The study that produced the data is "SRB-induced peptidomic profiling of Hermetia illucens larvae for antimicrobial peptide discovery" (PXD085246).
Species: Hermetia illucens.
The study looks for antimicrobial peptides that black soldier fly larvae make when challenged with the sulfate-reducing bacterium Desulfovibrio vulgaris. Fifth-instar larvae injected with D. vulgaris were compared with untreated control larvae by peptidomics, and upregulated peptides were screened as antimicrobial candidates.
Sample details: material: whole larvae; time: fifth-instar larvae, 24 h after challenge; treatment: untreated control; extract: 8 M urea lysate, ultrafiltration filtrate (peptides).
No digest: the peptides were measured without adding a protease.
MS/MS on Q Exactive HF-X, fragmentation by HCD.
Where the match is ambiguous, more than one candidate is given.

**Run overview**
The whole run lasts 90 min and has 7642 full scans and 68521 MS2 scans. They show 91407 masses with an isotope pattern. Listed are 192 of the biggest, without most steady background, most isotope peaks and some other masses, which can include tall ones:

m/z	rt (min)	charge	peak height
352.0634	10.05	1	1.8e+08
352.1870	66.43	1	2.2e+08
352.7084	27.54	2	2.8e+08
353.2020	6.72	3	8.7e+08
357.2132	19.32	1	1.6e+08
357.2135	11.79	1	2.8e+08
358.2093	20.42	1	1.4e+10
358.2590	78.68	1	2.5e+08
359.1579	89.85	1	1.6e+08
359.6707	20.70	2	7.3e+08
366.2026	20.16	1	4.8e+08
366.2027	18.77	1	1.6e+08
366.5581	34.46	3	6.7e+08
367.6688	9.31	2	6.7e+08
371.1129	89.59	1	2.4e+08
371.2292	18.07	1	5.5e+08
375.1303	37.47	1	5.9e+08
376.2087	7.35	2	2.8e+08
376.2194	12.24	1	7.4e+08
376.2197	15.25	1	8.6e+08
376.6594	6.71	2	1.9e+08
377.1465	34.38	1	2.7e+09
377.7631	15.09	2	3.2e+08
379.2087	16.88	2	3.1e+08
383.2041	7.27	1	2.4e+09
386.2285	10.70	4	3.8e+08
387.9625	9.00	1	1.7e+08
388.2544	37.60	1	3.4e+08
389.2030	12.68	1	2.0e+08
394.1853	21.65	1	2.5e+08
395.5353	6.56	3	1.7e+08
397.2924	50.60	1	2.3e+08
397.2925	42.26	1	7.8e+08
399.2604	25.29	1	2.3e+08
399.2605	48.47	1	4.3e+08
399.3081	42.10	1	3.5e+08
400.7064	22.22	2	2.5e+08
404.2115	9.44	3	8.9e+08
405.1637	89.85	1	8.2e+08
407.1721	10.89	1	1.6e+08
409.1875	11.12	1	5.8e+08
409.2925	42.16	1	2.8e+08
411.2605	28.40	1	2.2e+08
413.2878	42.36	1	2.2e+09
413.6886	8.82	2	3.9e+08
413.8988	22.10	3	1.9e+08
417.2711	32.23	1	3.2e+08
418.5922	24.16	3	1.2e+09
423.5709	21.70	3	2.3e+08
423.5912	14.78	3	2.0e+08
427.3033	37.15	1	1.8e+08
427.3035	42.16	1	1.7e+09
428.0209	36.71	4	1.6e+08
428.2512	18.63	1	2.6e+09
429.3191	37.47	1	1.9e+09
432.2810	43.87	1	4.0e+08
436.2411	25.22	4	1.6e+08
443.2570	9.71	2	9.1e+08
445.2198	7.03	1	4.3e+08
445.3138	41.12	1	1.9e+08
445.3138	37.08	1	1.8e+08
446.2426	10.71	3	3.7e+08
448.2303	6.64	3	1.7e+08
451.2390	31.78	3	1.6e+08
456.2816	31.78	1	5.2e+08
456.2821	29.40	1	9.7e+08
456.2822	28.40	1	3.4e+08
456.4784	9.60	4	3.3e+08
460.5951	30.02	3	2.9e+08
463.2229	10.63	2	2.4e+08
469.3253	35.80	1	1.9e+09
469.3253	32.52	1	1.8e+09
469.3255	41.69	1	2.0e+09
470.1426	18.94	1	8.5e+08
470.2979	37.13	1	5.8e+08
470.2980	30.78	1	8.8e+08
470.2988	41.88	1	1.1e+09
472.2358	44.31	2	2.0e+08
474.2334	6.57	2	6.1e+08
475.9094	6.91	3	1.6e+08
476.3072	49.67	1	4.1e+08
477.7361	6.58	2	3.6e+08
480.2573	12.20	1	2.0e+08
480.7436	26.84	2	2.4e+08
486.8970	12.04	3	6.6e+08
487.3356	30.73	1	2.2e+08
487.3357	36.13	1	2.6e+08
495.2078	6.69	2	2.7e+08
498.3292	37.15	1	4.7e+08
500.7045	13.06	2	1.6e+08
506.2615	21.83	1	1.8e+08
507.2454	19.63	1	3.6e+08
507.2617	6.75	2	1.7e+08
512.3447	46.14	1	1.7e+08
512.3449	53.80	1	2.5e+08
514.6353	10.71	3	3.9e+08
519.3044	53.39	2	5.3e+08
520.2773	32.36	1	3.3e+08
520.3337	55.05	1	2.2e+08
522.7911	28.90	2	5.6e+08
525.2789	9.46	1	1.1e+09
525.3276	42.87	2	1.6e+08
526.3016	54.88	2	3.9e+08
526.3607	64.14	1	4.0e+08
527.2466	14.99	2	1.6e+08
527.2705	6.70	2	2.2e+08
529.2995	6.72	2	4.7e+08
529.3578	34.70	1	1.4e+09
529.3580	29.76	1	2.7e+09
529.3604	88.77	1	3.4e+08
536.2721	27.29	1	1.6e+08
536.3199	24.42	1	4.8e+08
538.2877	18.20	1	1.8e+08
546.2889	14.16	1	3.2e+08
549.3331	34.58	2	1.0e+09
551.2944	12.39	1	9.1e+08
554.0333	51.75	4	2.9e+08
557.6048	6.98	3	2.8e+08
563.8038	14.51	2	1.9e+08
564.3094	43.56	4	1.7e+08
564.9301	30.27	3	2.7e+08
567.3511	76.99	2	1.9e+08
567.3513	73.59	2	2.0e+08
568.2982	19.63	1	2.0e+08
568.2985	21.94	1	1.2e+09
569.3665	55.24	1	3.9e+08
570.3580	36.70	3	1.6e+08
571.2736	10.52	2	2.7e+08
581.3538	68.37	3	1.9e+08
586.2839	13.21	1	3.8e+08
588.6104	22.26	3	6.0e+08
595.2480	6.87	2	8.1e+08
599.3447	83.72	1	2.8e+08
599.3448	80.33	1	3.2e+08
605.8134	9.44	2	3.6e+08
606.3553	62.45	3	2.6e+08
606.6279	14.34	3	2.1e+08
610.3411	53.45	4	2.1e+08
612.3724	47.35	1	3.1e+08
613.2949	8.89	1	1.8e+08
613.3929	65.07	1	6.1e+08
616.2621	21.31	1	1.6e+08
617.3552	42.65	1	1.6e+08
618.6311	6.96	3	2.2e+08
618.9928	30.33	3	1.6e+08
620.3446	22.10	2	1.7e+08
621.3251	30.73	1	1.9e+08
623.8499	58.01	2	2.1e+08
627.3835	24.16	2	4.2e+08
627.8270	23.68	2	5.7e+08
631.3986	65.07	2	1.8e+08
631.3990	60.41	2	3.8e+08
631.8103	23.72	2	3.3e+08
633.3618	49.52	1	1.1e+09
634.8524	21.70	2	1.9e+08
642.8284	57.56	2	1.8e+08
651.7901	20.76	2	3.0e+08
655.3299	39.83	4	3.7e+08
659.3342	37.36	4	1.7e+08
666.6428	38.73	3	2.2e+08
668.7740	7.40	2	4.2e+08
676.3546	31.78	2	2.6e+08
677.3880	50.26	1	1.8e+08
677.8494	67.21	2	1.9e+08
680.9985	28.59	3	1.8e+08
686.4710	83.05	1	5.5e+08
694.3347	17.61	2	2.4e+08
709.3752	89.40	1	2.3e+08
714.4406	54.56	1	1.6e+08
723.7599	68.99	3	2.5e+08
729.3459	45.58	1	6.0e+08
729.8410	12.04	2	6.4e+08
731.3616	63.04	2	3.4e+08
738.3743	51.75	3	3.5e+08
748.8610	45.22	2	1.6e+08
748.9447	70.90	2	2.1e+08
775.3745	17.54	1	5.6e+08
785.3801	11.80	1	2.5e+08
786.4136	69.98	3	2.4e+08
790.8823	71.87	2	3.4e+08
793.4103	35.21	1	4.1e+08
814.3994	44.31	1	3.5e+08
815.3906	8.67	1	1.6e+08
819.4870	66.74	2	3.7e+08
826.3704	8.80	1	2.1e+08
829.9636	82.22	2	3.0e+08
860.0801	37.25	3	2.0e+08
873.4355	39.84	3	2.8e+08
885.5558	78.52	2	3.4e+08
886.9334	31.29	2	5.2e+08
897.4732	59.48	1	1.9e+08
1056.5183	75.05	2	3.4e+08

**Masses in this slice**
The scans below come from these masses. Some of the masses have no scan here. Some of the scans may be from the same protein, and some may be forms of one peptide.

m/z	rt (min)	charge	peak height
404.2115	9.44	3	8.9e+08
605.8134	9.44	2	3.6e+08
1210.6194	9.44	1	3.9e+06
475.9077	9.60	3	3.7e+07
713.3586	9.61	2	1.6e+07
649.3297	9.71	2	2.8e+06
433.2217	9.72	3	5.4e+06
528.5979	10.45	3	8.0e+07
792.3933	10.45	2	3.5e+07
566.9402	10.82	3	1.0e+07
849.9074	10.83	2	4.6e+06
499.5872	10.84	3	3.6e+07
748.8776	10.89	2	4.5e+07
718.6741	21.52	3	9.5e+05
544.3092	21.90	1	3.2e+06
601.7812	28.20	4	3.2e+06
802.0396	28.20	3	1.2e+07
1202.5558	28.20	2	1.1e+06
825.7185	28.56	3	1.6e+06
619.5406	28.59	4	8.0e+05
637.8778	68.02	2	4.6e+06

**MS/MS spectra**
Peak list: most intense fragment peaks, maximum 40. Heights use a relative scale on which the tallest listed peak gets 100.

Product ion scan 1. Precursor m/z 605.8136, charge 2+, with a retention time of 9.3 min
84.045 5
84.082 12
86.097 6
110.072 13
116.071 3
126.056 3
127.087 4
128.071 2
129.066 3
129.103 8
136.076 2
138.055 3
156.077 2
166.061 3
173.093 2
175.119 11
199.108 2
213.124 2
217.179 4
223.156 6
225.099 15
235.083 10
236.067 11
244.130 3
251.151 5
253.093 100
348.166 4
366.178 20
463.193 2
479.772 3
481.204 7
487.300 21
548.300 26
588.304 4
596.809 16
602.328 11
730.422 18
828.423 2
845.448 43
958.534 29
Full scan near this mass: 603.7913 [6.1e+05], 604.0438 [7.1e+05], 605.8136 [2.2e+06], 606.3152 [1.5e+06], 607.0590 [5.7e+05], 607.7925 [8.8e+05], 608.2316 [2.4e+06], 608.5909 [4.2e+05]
Assignment: DHIDKDAQIR, probability 0.99
What each peak is: 175.119 is y1, 487.300 is y4, 602.328 is y5, 730.422 is y6, 845.448 is y7, 958.534 is y8, 479.772 is y8 2+, 548.300 is y9 2+, 253.093 is b2, 366.178 is b3, 481.204 is b4, 828.423 is y7-NH3, 235.083 is b2-H2O, 348.166 is b3-H2O, 463.193 is b4-H2O, 225.099 is a2, 596.809 is precursor-H2O 2+, 223.156 is internal-HI-CO, 244.130 is internal-DK, 251.151 is internal-HI, 84.045 is Imm-Q-NH3, 84.082 is Imm-K-NH3, 86.097 is Imm-L/I, 110.072 is Imm-H

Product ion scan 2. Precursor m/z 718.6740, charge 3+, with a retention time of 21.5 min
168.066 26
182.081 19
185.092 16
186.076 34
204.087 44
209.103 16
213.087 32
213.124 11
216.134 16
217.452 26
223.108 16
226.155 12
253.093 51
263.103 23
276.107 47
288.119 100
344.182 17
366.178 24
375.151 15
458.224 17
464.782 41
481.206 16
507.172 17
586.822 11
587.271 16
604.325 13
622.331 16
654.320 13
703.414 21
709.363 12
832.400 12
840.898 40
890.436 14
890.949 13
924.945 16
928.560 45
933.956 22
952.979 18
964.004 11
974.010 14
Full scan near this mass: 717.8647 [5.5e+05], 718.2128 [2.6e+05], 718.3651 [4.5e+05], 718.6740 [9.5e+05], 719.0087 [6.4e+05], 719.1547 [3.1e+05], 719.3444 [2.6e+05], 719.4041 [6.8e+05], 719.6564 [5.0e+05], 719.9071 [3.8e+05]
Against scan 1, this peptide measures about 943.39 Da heavier. Shared peaks include that scan's b2, b3 and b4.
Assignment: DHIDKDAQIRSQASDVSPDG, probability 0.90
What each peak is: 288.119 is y3, 375.151 is y4, 253.093 is b2, 366.178 is b3, 481.206 is b4, 840.898 is b15 2+, 890.436 is b16 2+, 933.956 is b17 2+, 924.945 is b17-H2O 2+

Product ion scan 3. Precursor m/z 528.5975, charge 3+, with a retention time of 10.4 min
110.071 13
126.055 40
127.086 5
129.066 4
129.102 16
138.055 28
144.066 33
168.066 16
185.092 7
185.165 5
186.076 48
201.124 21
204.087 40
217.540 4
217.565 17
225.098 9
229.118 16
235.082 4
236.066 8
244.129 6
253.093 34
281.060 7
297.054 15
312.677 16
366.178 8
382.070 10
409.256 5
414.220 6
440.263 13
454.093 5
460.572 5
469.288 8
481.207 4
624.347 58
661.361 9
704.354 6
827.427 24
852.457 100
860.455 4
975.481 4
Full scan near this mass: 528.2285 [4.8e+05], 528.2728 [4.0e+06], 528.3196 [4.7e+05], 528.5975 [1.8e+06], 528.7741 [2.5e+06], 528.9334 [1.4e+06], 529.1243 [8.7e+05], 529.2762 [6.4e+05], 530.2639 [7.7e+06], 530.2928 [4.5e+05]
Against scan 1, the neutral mass is about 373.16 Da heavier. The peaks in common include scan 1's b2, b3 and b4. Moved by the same mass: scan 1's y4 to 860.455 (y8 here), y5 to 975.481 (y9 here).
Assignment: DHIDKDAQIRSQAS, probability 0.90
What each peak is: 661.361 is y6, 860.455 is y8, 975.481 is y9, 253.093 is b2, 366.178 is b3, 481.207 is b4, 704.354 is b12 2+, 235.082 is b2-H2O, 225.098 is a2, 110.071 is Imm-H

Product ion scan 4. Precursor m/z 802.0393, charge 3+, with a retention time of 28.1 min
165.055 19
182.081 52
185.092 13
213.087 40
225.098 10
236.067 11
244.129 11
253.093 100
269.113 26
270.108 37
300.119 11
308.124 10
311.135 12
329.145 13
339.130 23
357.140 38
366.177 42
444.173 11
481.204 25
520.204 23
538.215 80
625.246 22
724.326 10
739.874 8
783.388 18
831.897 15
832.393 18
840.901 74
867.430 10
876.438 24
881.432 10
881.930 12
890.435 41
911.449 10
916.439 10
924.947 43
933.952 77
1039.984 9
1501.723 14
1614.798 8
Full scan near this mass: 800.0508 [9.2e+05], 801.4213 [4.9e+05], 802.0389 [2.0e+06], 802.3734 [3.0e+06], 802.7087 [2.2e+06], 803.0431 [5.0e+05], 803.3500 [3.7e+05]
Against scan 2, the neutral mass is about 250.10 Da heavier. The peaks in common include scan 2's b2, b3, b4, b15 2+, b16 2+ and b17 2+. Shifted by that mass: scan 2's y3 to 538.215 (y5 here), y4 to 625.246 (y6 here).
Assignment: DHIDKDAQIRSQASDVSPDGSY, probability 0.99
What each peak is: 182.081 is y1, 269.113 is y2, 538.215 is y5, 625.246 is y6, 253.093 is b2, 366.177 is b3, 481.204 is b4, 724.326 is b6, 739.874 is b13 2+, 783.388 is b14 2+, 840.901 is b15 2+, 890.435 is b16 2+, 933.952 is b17 2+, 1039.984 is b19 2+, 308.124 is y3-H2O, 520.204 is y5-H2O, 831.897 is b15-H2O 2+, 832.393 is b15-NH3 2+, 881.432 is b16-H2O 2+, 924.947 is b17-H2O 2+, 225.098 is a2, 185.092 is internal-SP, 213.087 is internal-PD, 244.129 is internal-DK, 270.108 is internal-PDG, 300.119 is internal-SPD, 357.140 is internal-SPDG, 881.930 is b16-H2O 2+ iso1

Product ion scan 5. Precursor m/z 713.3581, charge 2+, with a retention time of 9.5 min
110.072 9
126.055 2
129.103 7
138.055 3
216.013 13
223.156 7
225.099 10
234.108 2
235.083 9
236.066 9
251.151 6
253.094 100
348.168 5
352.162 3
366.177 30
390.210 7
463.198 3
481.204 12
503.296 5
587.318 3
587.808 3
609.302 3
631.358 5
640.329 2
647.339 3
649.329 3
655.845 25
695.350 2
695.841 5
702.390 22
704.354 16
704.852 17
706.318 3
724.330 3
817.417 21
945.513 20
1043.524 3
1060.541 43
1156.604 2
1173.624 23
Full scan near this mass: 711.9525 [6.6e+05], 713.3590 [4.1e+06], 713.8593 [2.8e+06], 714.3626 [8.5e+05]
Against scan 3, this peptide measures about 158.07 Da lighter. Shared peaks include that scan's b2, b3 and b4. Moved by the same mass: that scan's y6 to 503.296 (y4 here), y8 to 702.390 (y6 here), y9 to 817.417 (y7 here).
Assignment: DHIDKDAQIRSQ, probability 0.99
What each peak is: 234.108 is y2, 390.210 is y3, 503.296 is y4, 631.358 is y5, 702.390 is y6, 817.417 is y7, 945.513 is y8, 1060.541 is y9, 1173.624 is y10, 587.318 is y10 2+, 655.845 is y11 2+, 253.094 is b2, 366.177 is b3, 481.204 is b4, 609.302 is b5, 724.330 is b6, 640.329 is b11 2+, 1156.604 is y10-NH3, 235.083 is b2-H2O, 348.168 is b3-H2O, 463.198 is b4-H2O, 706.318 is b6-H2O, 587.808 is b10-H2O 2+, 225.099 is a2, 704.354 is precursor-H2O 2+, 704.852 is precursor-NH3 2+, 223.156 is internal-HI-CO, 251.151 is internal-HI, 110.072 is Imm-H

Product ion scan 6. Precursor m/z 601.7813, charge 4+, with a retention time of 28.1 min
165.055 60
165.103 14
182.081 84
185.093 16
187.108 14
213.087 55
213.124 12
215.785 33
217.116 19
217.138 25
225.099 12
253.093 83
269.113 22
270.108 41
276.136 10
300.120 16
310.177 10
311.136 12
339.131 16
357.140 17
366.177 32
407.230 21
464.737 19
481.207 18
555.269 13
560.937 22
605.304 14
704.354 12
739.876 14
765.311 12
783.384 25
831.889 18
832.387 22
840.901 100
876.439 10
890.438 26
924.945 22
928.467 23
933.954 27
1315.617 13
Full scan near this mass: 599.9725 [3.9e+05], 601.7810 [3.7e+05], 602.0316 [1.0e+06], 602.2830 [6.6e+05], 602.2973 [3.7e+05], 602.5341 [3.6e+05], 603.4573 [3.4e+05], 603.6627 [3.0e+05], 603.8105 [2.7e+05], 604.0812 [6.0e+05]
Same neutral mass as scan 4, at another charge and at about the same time. Recurring here: scan 4's b4, b13 2+, b14 2+, b15 2+, b16 2+, b17 2+, y1 and y2.
Assignment: DHIDKDAQIRSQASDVSPDGSY, probability 0.99
What each peak is: 182.081 is y1, 269.113 is y2, 253.093 is b2, 366.177 is b3, 481.207 is b4, 704.354 is b12 2+, 739.876 is b13 2+, 783.384 is b14 2+, 840.901 is b15 2+, 560.937 is b15 3+, 890.438 is b16 2+, 933.954 is b17 2+, 831.889 is b15-H2O 2+, 832.387 is b15-NH3 2+, 924.945 is b17-H2O 2+, 225.099 is a2, 185.093 is internal-SP, 187.108 is internal-VS, 213.087 is internal-PD, 270.108 is internal-PDG, 300.120 is internal-SPD, 357.140 is internal-SPDG

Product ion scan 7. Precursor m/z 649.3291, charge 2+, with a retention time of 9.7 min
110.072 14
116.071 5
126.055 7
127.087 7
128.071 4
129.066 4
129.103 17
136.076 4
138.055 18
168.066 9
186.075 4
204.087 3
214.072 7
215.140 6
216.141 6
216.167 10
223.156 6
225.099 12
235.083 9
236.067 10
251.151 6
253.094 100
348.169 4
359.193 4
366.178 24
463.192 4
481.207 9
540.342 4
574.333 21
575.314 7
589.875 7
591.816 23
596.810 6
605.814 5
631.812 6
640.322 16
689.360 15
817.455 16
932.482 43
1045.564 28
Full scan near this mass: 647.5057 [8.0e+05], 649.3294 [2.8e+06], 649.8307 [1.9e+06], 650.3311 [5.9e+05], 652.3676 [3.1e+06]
Against scan 1, the neutral mass is about 87.03 Da heavier. The peaks in common include scan 1's b2, b3 and b4. Moved by the same mass: scan 1's y4 to 574.333 (y5 here), y5 to 689.360 (y6 here), y6 to 817.455 (y7 here), y7 to 932.482 (y8 here), y8 to 1045.564 (y9 here).
Assignment: DHIDKDAQIRS, probability 0.99
What each peak is: 574.333 is y5, 689.360 is y6, 817.455 is y7, 932.482 is y8, 1045.564 is y9, 591.816 is y10 2+, 253.094 is b2, 366.178 is b3, 481.207 is b4, 596.810 is b10 2+, 235.083 is b2-H2O, 348.169 is b3-H2O, 463.192 is b4-H2O, 225.099 is a2, 640.322 is precursor-H2O 2+, 223.156 is internal-HI-CO, 251.151 is internal-HI, 110.072 is Imm-H

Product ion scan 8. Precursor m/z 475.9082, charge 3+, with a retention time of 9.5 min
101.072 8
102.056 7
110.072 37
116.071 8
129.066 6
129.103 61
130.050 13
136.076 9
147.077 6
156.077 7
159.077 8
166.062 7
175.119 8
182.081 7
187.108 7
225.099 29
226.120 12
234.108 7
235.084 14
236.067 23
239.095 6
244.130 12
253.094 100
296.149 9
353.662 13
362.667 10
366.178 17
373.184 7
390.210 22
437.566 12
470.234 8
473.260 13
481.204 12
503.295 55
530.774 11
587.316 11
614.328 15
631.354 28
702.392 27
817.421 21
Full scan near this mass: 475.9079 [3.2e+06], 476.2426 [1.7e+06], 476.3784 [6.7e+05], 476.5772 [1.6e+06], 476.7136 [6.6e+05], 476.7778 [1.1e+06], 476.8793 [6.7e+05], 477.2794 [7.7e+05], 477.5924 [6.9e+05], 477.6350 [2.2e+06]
Same neutral mass as scan 5, in a different charge state and at about the same time. Recurring here: scan 5's b4, y2, y3, y4, y5, y6, y7 and y10 2+.
Assignment: DHIDKDAQIRSQ, probability 0.99
What each peak is: 147.077 is y1, 234.108 is y2, 390.210 is y3, 503.295 is y4, 631.354 is y5, 702.392 is y6, 817.421 is y7, 473.260 is y8 2+, 530.774 is y9 2+, 587.316 is y10 2+, 437.566 is y11 3+, 253.094 is b2, 366.178 is b3, 481.204 is b4, 362.667 is b6 2+, 129.066 is y1-H2O, 130.050 is y1-NH3, 373.184 is y3-NH3, 614.328 is y5-NH3, 235.084 is b2-H2O, 296.149 is b5-H2O 2+, 353.662 is b6-H2O 2+, 225.099 is a2, 470.234 is precursor-NH3 3+, 244.130 is internal-DK, 101.072 is Imm-Q, 110.072 is Imm-H

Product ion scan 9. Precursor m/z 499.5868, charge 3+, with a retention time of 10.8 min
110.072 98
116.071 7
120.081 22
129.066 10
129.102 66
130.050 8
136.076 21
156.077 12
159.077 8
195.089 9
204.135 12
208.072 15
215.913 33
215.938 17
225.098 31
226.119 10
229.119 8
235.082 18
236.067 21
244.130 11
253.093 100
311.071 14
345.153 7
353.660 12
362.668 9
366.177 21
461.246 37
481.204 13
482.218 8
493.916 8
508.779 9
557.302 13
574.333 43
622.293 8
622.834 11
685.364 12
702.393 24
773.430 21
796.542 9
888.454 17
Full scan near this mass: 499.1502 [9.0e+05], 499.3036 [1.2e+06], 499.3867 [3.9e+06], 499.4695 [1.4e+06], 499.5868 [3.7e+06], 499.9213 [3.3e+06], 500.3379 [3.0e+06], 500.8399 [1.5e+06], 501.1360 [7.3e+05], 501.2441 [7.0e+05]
Compared with scan 8, the neutral mass is about 71.04 Da heavier. Recurring here: that scan's b2, b3, b4 and b6 2+. Shifted by that mass: scan 8's y3 to 461.246 (y4 here), y4 to 574.333 (y5 here), y5 to 702.393 (y6 here), y6 to 773.430 (y7 here), y7 to 888.454 (y8 here).
Assignment: DHIDKDAQIRSQA, probability 0.99
What each peak is: 461.246 is y4, 574.333 is y5, 702.393 is y6, 773.430 is y7, 888.454 is y8, 508.779 is y9 2+, 622.834 is y11 2+, 253.093 is b2, 366.177 is b3, 481.204 is b4, 362.668 is b6 2+, 557.302 is y5-NH3, 685.364 is y6-NH3, 235.082 is b2-H2O, 353.660 is b6-H2O 2+, 225.098 is a2, 493.916 is precursor-NH3 3+, 229.119 is internal-ID, 244.130 is internal-DK, 110.072 is Imm-H

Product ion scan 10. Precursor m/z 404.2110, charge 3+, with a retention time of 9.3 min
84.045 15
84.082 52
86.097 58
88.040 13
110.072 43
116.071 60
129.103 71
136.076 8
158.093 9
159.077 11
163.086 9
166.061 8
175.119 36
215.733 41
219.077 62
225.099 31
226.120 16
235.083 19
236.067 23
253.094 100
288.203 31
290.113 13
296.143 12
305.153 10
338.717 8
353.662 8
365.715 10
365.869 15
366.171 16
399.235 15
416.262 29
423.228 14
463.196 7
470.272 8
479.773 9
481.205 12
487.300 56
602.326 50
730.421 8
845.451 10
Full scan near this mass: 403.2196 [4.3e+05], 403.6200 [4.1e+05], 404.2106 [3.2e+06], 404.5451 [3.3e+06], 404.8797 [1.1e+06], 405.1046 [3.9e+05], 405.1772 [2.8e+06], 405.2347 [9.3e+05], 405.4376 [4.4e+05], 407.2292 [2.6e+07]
The same neutral mass as scan 1, at another charge and at about the same time. Shared peaks include scan 1's b2, b4, y1, y4, y5, y6, y7 and y8 2+.
Assignment: DHIDKDAQIR, probability 0.99
What each peak is: 175.119 is y1, 288.203 is y2, 416.262 is y3, 487.300 is y4, 602.326 is y5, 730.421 is y6, 365.715 is y6 2+, 845.451 is y7, 423.228 is y7 2+, 479.773 is y8 2+, 365.869 is y9 3+, 253.094 is b2, 481.205 is b4, 305.153 is b5 2+, 158.093 is y1-NH3, 399.235 is y3-NH3, 470.272 is y4-NH3, 235.083 is b2-H2O, 463.196 is b4-H2O, 353.662 is b6-H2O 2+, 88.040 is a1, 225.099 is a2, 84.045 is Imm-Q-NH3, 84.082 is Imm-K-NH3, 86.097 is Imm-L/I, 110.072 is Imm-H

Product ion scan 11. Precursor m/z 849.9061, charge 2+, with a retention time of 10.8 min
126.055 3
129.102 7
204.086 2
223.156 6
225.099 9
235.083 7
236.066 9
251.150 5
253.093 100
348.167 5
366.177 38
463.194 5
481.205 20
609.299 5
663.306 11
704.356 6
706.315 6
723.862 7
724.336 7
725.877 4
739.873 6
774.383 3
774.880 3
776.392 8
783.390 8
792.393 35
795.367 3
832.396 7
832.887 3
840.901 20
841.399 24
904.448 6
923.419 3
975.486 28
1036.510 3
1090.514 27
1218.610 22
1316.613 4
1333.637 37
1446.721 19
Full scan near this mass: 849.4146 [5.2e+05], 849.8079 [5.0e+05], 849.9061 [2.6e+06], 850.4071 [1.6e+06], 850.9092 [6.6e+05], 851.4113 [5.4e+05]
Compared with scan 3, this peptide measures about 115.03 Da heavier. Shared peaks include that scan's b2, b3, b4 and b12 2+. Moved by the same mass: that scan's y6 to 776.392 (y7 here), y8 to 975.486 (y9 here), y9 to 1090.514 (y10 here).
Assignment: DHIDKDAQIRSQASD, probability 0.99
What each peak is: 663.306 is y6, 776.392 is y7, 904.448 is y8, 975.486 is y9, 1090.514 is y10, 1218.610 is y11, 1333.637 is y12, 1446.721 is y13, 723.862 is y13 2+, 792.393 is y14 2+, 253.093 is b2, 366.177 is b3, 481.205 is b4, 609.299 is b5, 795.367 is b7, 923.419 is b8, 1036.510 is b9, 704.356 is b12 2+, 739.873 is b13 2+, 783.390 is b14 2+, 1316.613 is y12-NH3, 235.083 is b2-H2O, 348.167 is b3-H2O, 463.194 is b4-H2O, 706.315 is b6-H2O, 774.383 is b14-H2O 2+, 774.880 is b14-NH3 2+, 225.099 is a2, 840.901 is precursor-H2O 2+, 841.399 is precursor-NH3 2+, 223.156 is internal-HI-CO, 251.150 is internal-HI

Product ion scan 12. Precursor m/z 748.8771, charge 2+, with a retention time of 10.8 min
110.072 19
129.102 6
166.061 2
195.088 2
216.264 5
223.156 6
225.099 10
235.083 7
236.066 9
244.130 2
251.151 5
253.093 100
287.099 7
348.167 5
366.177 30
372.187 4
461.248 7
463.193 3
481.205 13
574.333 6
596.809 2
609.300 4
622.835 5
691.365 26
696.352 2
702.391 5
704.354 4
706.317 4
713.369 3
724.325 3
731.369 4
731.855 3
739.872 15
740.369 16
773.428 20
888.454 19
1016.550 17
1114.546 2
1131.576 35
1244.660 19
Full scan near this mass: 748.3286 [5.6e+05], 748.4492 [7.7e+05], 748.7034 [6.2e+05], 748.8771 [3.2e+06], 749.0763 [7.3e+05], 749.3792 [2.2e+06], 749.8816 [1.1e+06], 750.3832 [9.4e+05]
The same neutral mass as scan 9, in a different charge state and at about the same time. Recurring here: that scan's b3, b4, y4, y5, y6, y7, y8 and y11 2+.
Assignment: DHIDKDAQIRSQA, probability 0.99
What each peak is: 461.248 is y4, 574.333 is y5, 702.391 is y6, 773.428 is y7, 888.454 is y8, 1016.550 is y9, 1131.576 is y10, 1244.660 is y11, 622.835 is y11 2+, 691.365 is y12 2+, 253.093 is b2, 366.177 is b3, 481.205 is b4, 609.300 is b5, 724.325 is b6, 596.809 is b10 2+, 704.354 is b12 2+, 1114.546 is y10-NH3, 235.083 is b2-H2O, 348.167 is b3-H2O, 463.193 is b4-H2O, 706.317 is b6-H2O, 225.099 is a2, 739.872 is precursor-H2O 2+, 740.369 is precursor-NH3 2+, 223.156 is internal-HI-CO, 244.130 is internal-DK, 251.151 is internal-HI, 110.072 is Imm-H

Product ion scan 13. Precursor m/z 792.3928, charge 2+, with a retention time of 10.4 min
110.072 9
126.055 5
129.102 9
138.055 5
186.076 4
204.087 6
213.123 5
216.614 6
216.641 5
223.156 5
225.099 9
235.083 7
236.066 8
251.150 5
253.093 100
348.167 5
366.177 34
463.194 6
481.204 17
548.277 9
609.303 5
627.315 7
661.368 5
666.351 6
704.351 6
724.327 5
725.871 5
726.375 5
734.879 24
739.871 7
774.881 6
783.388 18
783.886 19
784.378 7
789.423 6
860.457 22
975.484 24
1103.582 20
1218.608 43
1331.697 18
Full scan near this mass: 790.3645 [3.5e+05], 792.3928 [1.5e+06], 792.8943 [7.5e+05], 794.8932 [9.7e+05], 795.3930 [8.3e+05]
The same neutral mass as scan 3, in a different charge state and at about the same time. Shared peaks include that scan's b2, b3, b4, b12 2+, y6, y8 and y9.
Assignment: DHIDKDAQIRSQAS, probability 0.99
What each peak is: 548.277 is y5, 661.368 is y6, 789.423 is y7, 860.457 is y8, 975.484 is y9, 1103.582 is y10, 1218.608 is y11, 1331.697 is y12, 666.351 is y12 2+, 734.879 is y13 2+, 253.093 is b2, 366.177 is b3, 481.204 is b4, 609.303 is b5, 724.327 is b6, 704.351 is b12 2+, 739.871 is b13 2+, 725.871 is y13-H2O 2+, 235.083 is b2-H2O, 348.167 is b3-H2O, 463.194 is b4-H2O, 225.099 is a2, 783.388 is precursor-H2O 2+, 783.886 is precursor-NH3 2+, 223.156 is internal-HI-CO, 251.150 is internal-HI, 110.072 is Imm-H, 726.375 is y13-H2O 2+ iso1

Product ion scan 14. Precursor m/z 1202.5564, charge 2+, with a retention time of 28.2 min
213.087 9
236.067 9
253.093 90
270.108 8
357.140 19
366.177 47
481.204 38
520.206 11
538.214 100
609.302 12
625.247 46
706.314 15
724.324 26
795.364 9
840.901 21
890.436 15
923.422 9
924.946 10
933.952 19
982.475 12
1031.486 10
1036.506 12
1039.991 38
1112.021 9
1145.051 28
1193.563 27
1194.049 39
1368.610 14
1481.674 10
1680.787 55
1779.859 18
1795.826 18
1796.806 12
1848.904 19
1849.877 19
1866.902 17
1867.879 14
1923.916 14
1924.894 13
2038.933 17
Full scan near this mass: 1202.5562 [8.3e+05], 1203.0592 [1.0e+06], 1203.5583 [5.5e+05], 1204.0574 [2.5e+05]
Same neutral mass as scan 6, in a different charge state and at about the same time. Recurring here: that scan's b2, b3, b4, b15 2+, b16 2+ and b17 2+.
Assignment: DHIDKDAQIRSQASDVSPDGSY, probability 0.99
What each peak is: 538.214 is y5, 625.247 is y6, 1368.610 is y13, 1795.826 is y17, 1923.916 is y18, 2038.933 is y19, 1145.051 is y21 2+, 253.093 is b2, 366.177 is b3, 481.204 is b4, 609.302 is b5, 724.324 is b6, 795.364 is b7, 923.422 is b8, 1036.506 is b9, 1680.787 is b15, 840.901 is b15 2+, 1779.859 is b16, 890.436 is b16 2+, 1866.902 is b17, 933.952 is b17 2+, 982.475 is b18 2+, 1039.991 is b19 2+, 1112.021 is b21 2+, 520.206 is y5-H2O, 706.314 is b6-H2O, 1849.877 is b17-NH3, 924.946 is b17-H2O 2+, 1031.486 is b19-NH3 2+, 1194.049 is precursor-NH3 2+, 213.087 is internal-PD, 270.108 is internal-PDG, 357.140 is internal-SPDG

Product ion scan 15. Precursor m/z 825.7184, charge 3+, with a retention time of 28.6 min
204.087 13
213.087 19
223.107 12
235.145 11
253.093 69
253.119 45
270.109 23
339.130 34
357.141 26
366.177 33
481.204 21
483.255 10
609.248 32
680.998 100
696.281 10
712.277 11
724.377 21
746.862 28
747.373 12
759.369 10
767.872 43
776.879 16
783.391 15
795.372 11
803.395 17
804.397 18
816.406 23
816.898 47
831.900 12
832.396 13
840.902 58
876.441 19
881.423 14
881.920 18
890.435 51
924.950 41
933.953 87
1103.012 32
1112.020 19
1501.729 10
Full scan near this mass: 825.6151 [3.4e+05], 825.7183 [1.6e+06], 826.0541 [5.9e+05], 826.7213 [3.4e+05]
Compared with scan 14, the neutral mass is about 71.04 Da heavier. The peaks in common include scan 14's b2, b3, b4, b7, b15 2+, b16 2+, b17 2+ and b21 2+. Shifted by that mass: scan 14's y5 to 609.248 (y6 here), y6 to 696.281 (y7 here).
Assignment: DHIDKDAQIRSQASDVSPDGSYA, probability 0.90
What each peak is: 253.119 is y2, 609.248 is y6, 696.281 is y7, 253.093 is b2, 366.177 is b3, 481.204 is b4, 795.372 is b7, 783.391 is b14 2+, 840.902 is b15 2+, 890.435 is b16 2+, 933.953 is b17 2+, 1112.020 is b21 2+, 831.900 is b15-H2O 2+, 832.396 is b15-NH3 2+, 881.423 is b16-H2O 2+, 881.920 is b16-NH3 2+, 924.950 is b17-H2O 2+, 1103.012 is b21-H2O 2+, 213.087 is internal-PD, 270.109 is internal-PDG, 357.141 is internal-SPDG

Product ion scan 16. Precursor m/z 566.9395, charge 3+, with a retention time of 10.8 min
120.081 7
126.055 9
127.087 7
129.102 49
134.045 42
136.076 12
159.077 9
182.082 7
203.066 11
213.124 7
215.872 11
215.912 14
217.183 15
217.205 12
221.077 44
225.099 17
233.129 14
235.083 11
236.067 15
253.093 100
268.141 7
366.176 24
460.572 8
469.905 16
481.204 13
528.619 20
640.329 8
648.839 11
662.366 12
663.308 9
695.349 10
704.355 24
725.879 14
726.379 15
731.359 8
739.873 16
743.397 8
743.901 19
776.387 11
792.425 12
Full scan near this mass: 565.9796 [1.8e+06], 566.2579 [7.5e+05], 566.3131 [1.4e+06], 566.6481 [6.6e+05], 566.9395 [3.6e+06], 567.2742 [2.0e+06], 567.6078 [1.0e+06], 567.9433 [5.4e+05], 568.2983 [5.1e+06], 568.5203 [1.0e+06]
Same neutral mass as scan 11, in a different charge state and at about the same time. Shared peaks include scan 11's b2, b3, b4, b12 2+, b13 2+, y6 and y7.
Assignment: DHIDKDAQIRSQASD, probability 0.99
What each peak is: 134.045 is y1, 221.077 is y2, 663.308 is y6, 776.387 is y7, 253.093 is b2, 366.176 is b3, 481.204 is b4, 640.329 is b11 2+, 704.355 is b12 2+, 739.873 is b13 2+, 203.066 is y2-H2O, 235.083 is b2-H2O, 695.349 is b12-H2O 2+, 731.359 is b13-NH3 2+, 225.099 is a2, 159.077 is internal-AS

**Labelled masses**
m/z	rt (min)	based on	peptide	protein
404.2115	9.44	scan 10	DHIDKDAQIR	Uncharacterized protein (A0A7R8ULW8)
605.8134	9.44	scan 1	DHIDKDAQIR	Uncharacterized protein (A0A7R8ULW8)
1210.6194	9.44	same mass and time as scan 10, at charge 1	DHIDKDAQIR	Uncharacterized protein (A0A7R8ULW8)
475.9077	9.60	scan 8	DHIDKDAQIRSQ	Uncharacterized protein (A0A7R8ULW8)
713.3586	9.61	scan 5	DHIDKDAQIRSQ	Uncharacterized protein (A0A7R8ULW8)
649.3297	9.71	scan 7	DHIDKDAQIRS	Uncharacterized protein (A0A7R8ULW8)
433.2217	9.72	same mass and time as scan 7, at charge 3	DHIDKDAQIRS	Uncharacterized protein (A0A7R8ULW8)
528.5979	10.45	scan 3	DHIDKDAQIRSQAS	Uncharacterized protein (A0A7R8ULW8)
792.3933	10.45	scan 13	DHIDKDAQIRSQAS	Uncharacterized protein (A0A7R8ULW8)
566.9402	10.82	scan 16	DHIDKDAQIRSQASD	Uncharacterized protein (A0A7R8ULW8)
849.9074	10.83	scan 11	DHIDKDAQIRSQASD	Uncharacterized protein (A0A7R8ULW8)
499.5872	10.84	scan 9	DHIDKDAQIRSQA	Uncharacterized protein (A0A7R8ULW8)
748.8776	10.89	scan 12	DHIDKDAQIRSQA	Uncharacterized protein (A0A7R8ULW8)
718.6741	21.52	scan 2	DHIDKDAQIRSQASDVSPDG	Uncharacterized protein (A0A7R8ULW8)
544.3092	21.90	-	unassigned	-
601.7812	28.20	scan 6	DHIDKDAQIRSQASDVSPDGSY	Uncharacterized protein (A0A7R8ULW8)
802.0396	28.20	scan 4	DHIDKDAQIRSQASDVSPDGSY	Uncharacterized protein (A0A7R8ULW8)
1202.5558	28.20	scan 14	DHIDKDAQIRSQASDVSPDGSY	Uncharacterized protein (A0A7R8ULW8)
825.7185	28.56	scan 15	DHIDKDAQIRSQASDVSPDGSYA	Uncharacterized protein (A0A7R8ULW8)
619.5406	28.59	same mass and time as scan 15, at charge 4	DHIDKDAQIRSQASDVSPDGSYA	Uncharacterized protein (A0A7R8ULW8)
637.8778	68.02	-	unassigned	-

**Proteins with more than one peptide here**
- Scans 1, 2, 3, 4, 5, 6, 7, 8, 9, 10, 11, 12, 13, 14, 15 and 16: 9 peptides of Uncharacterized protein (HERILL_LOCUS5467, A0A7R8ULW8). These scans cover residues 17-39 of its 126 residues.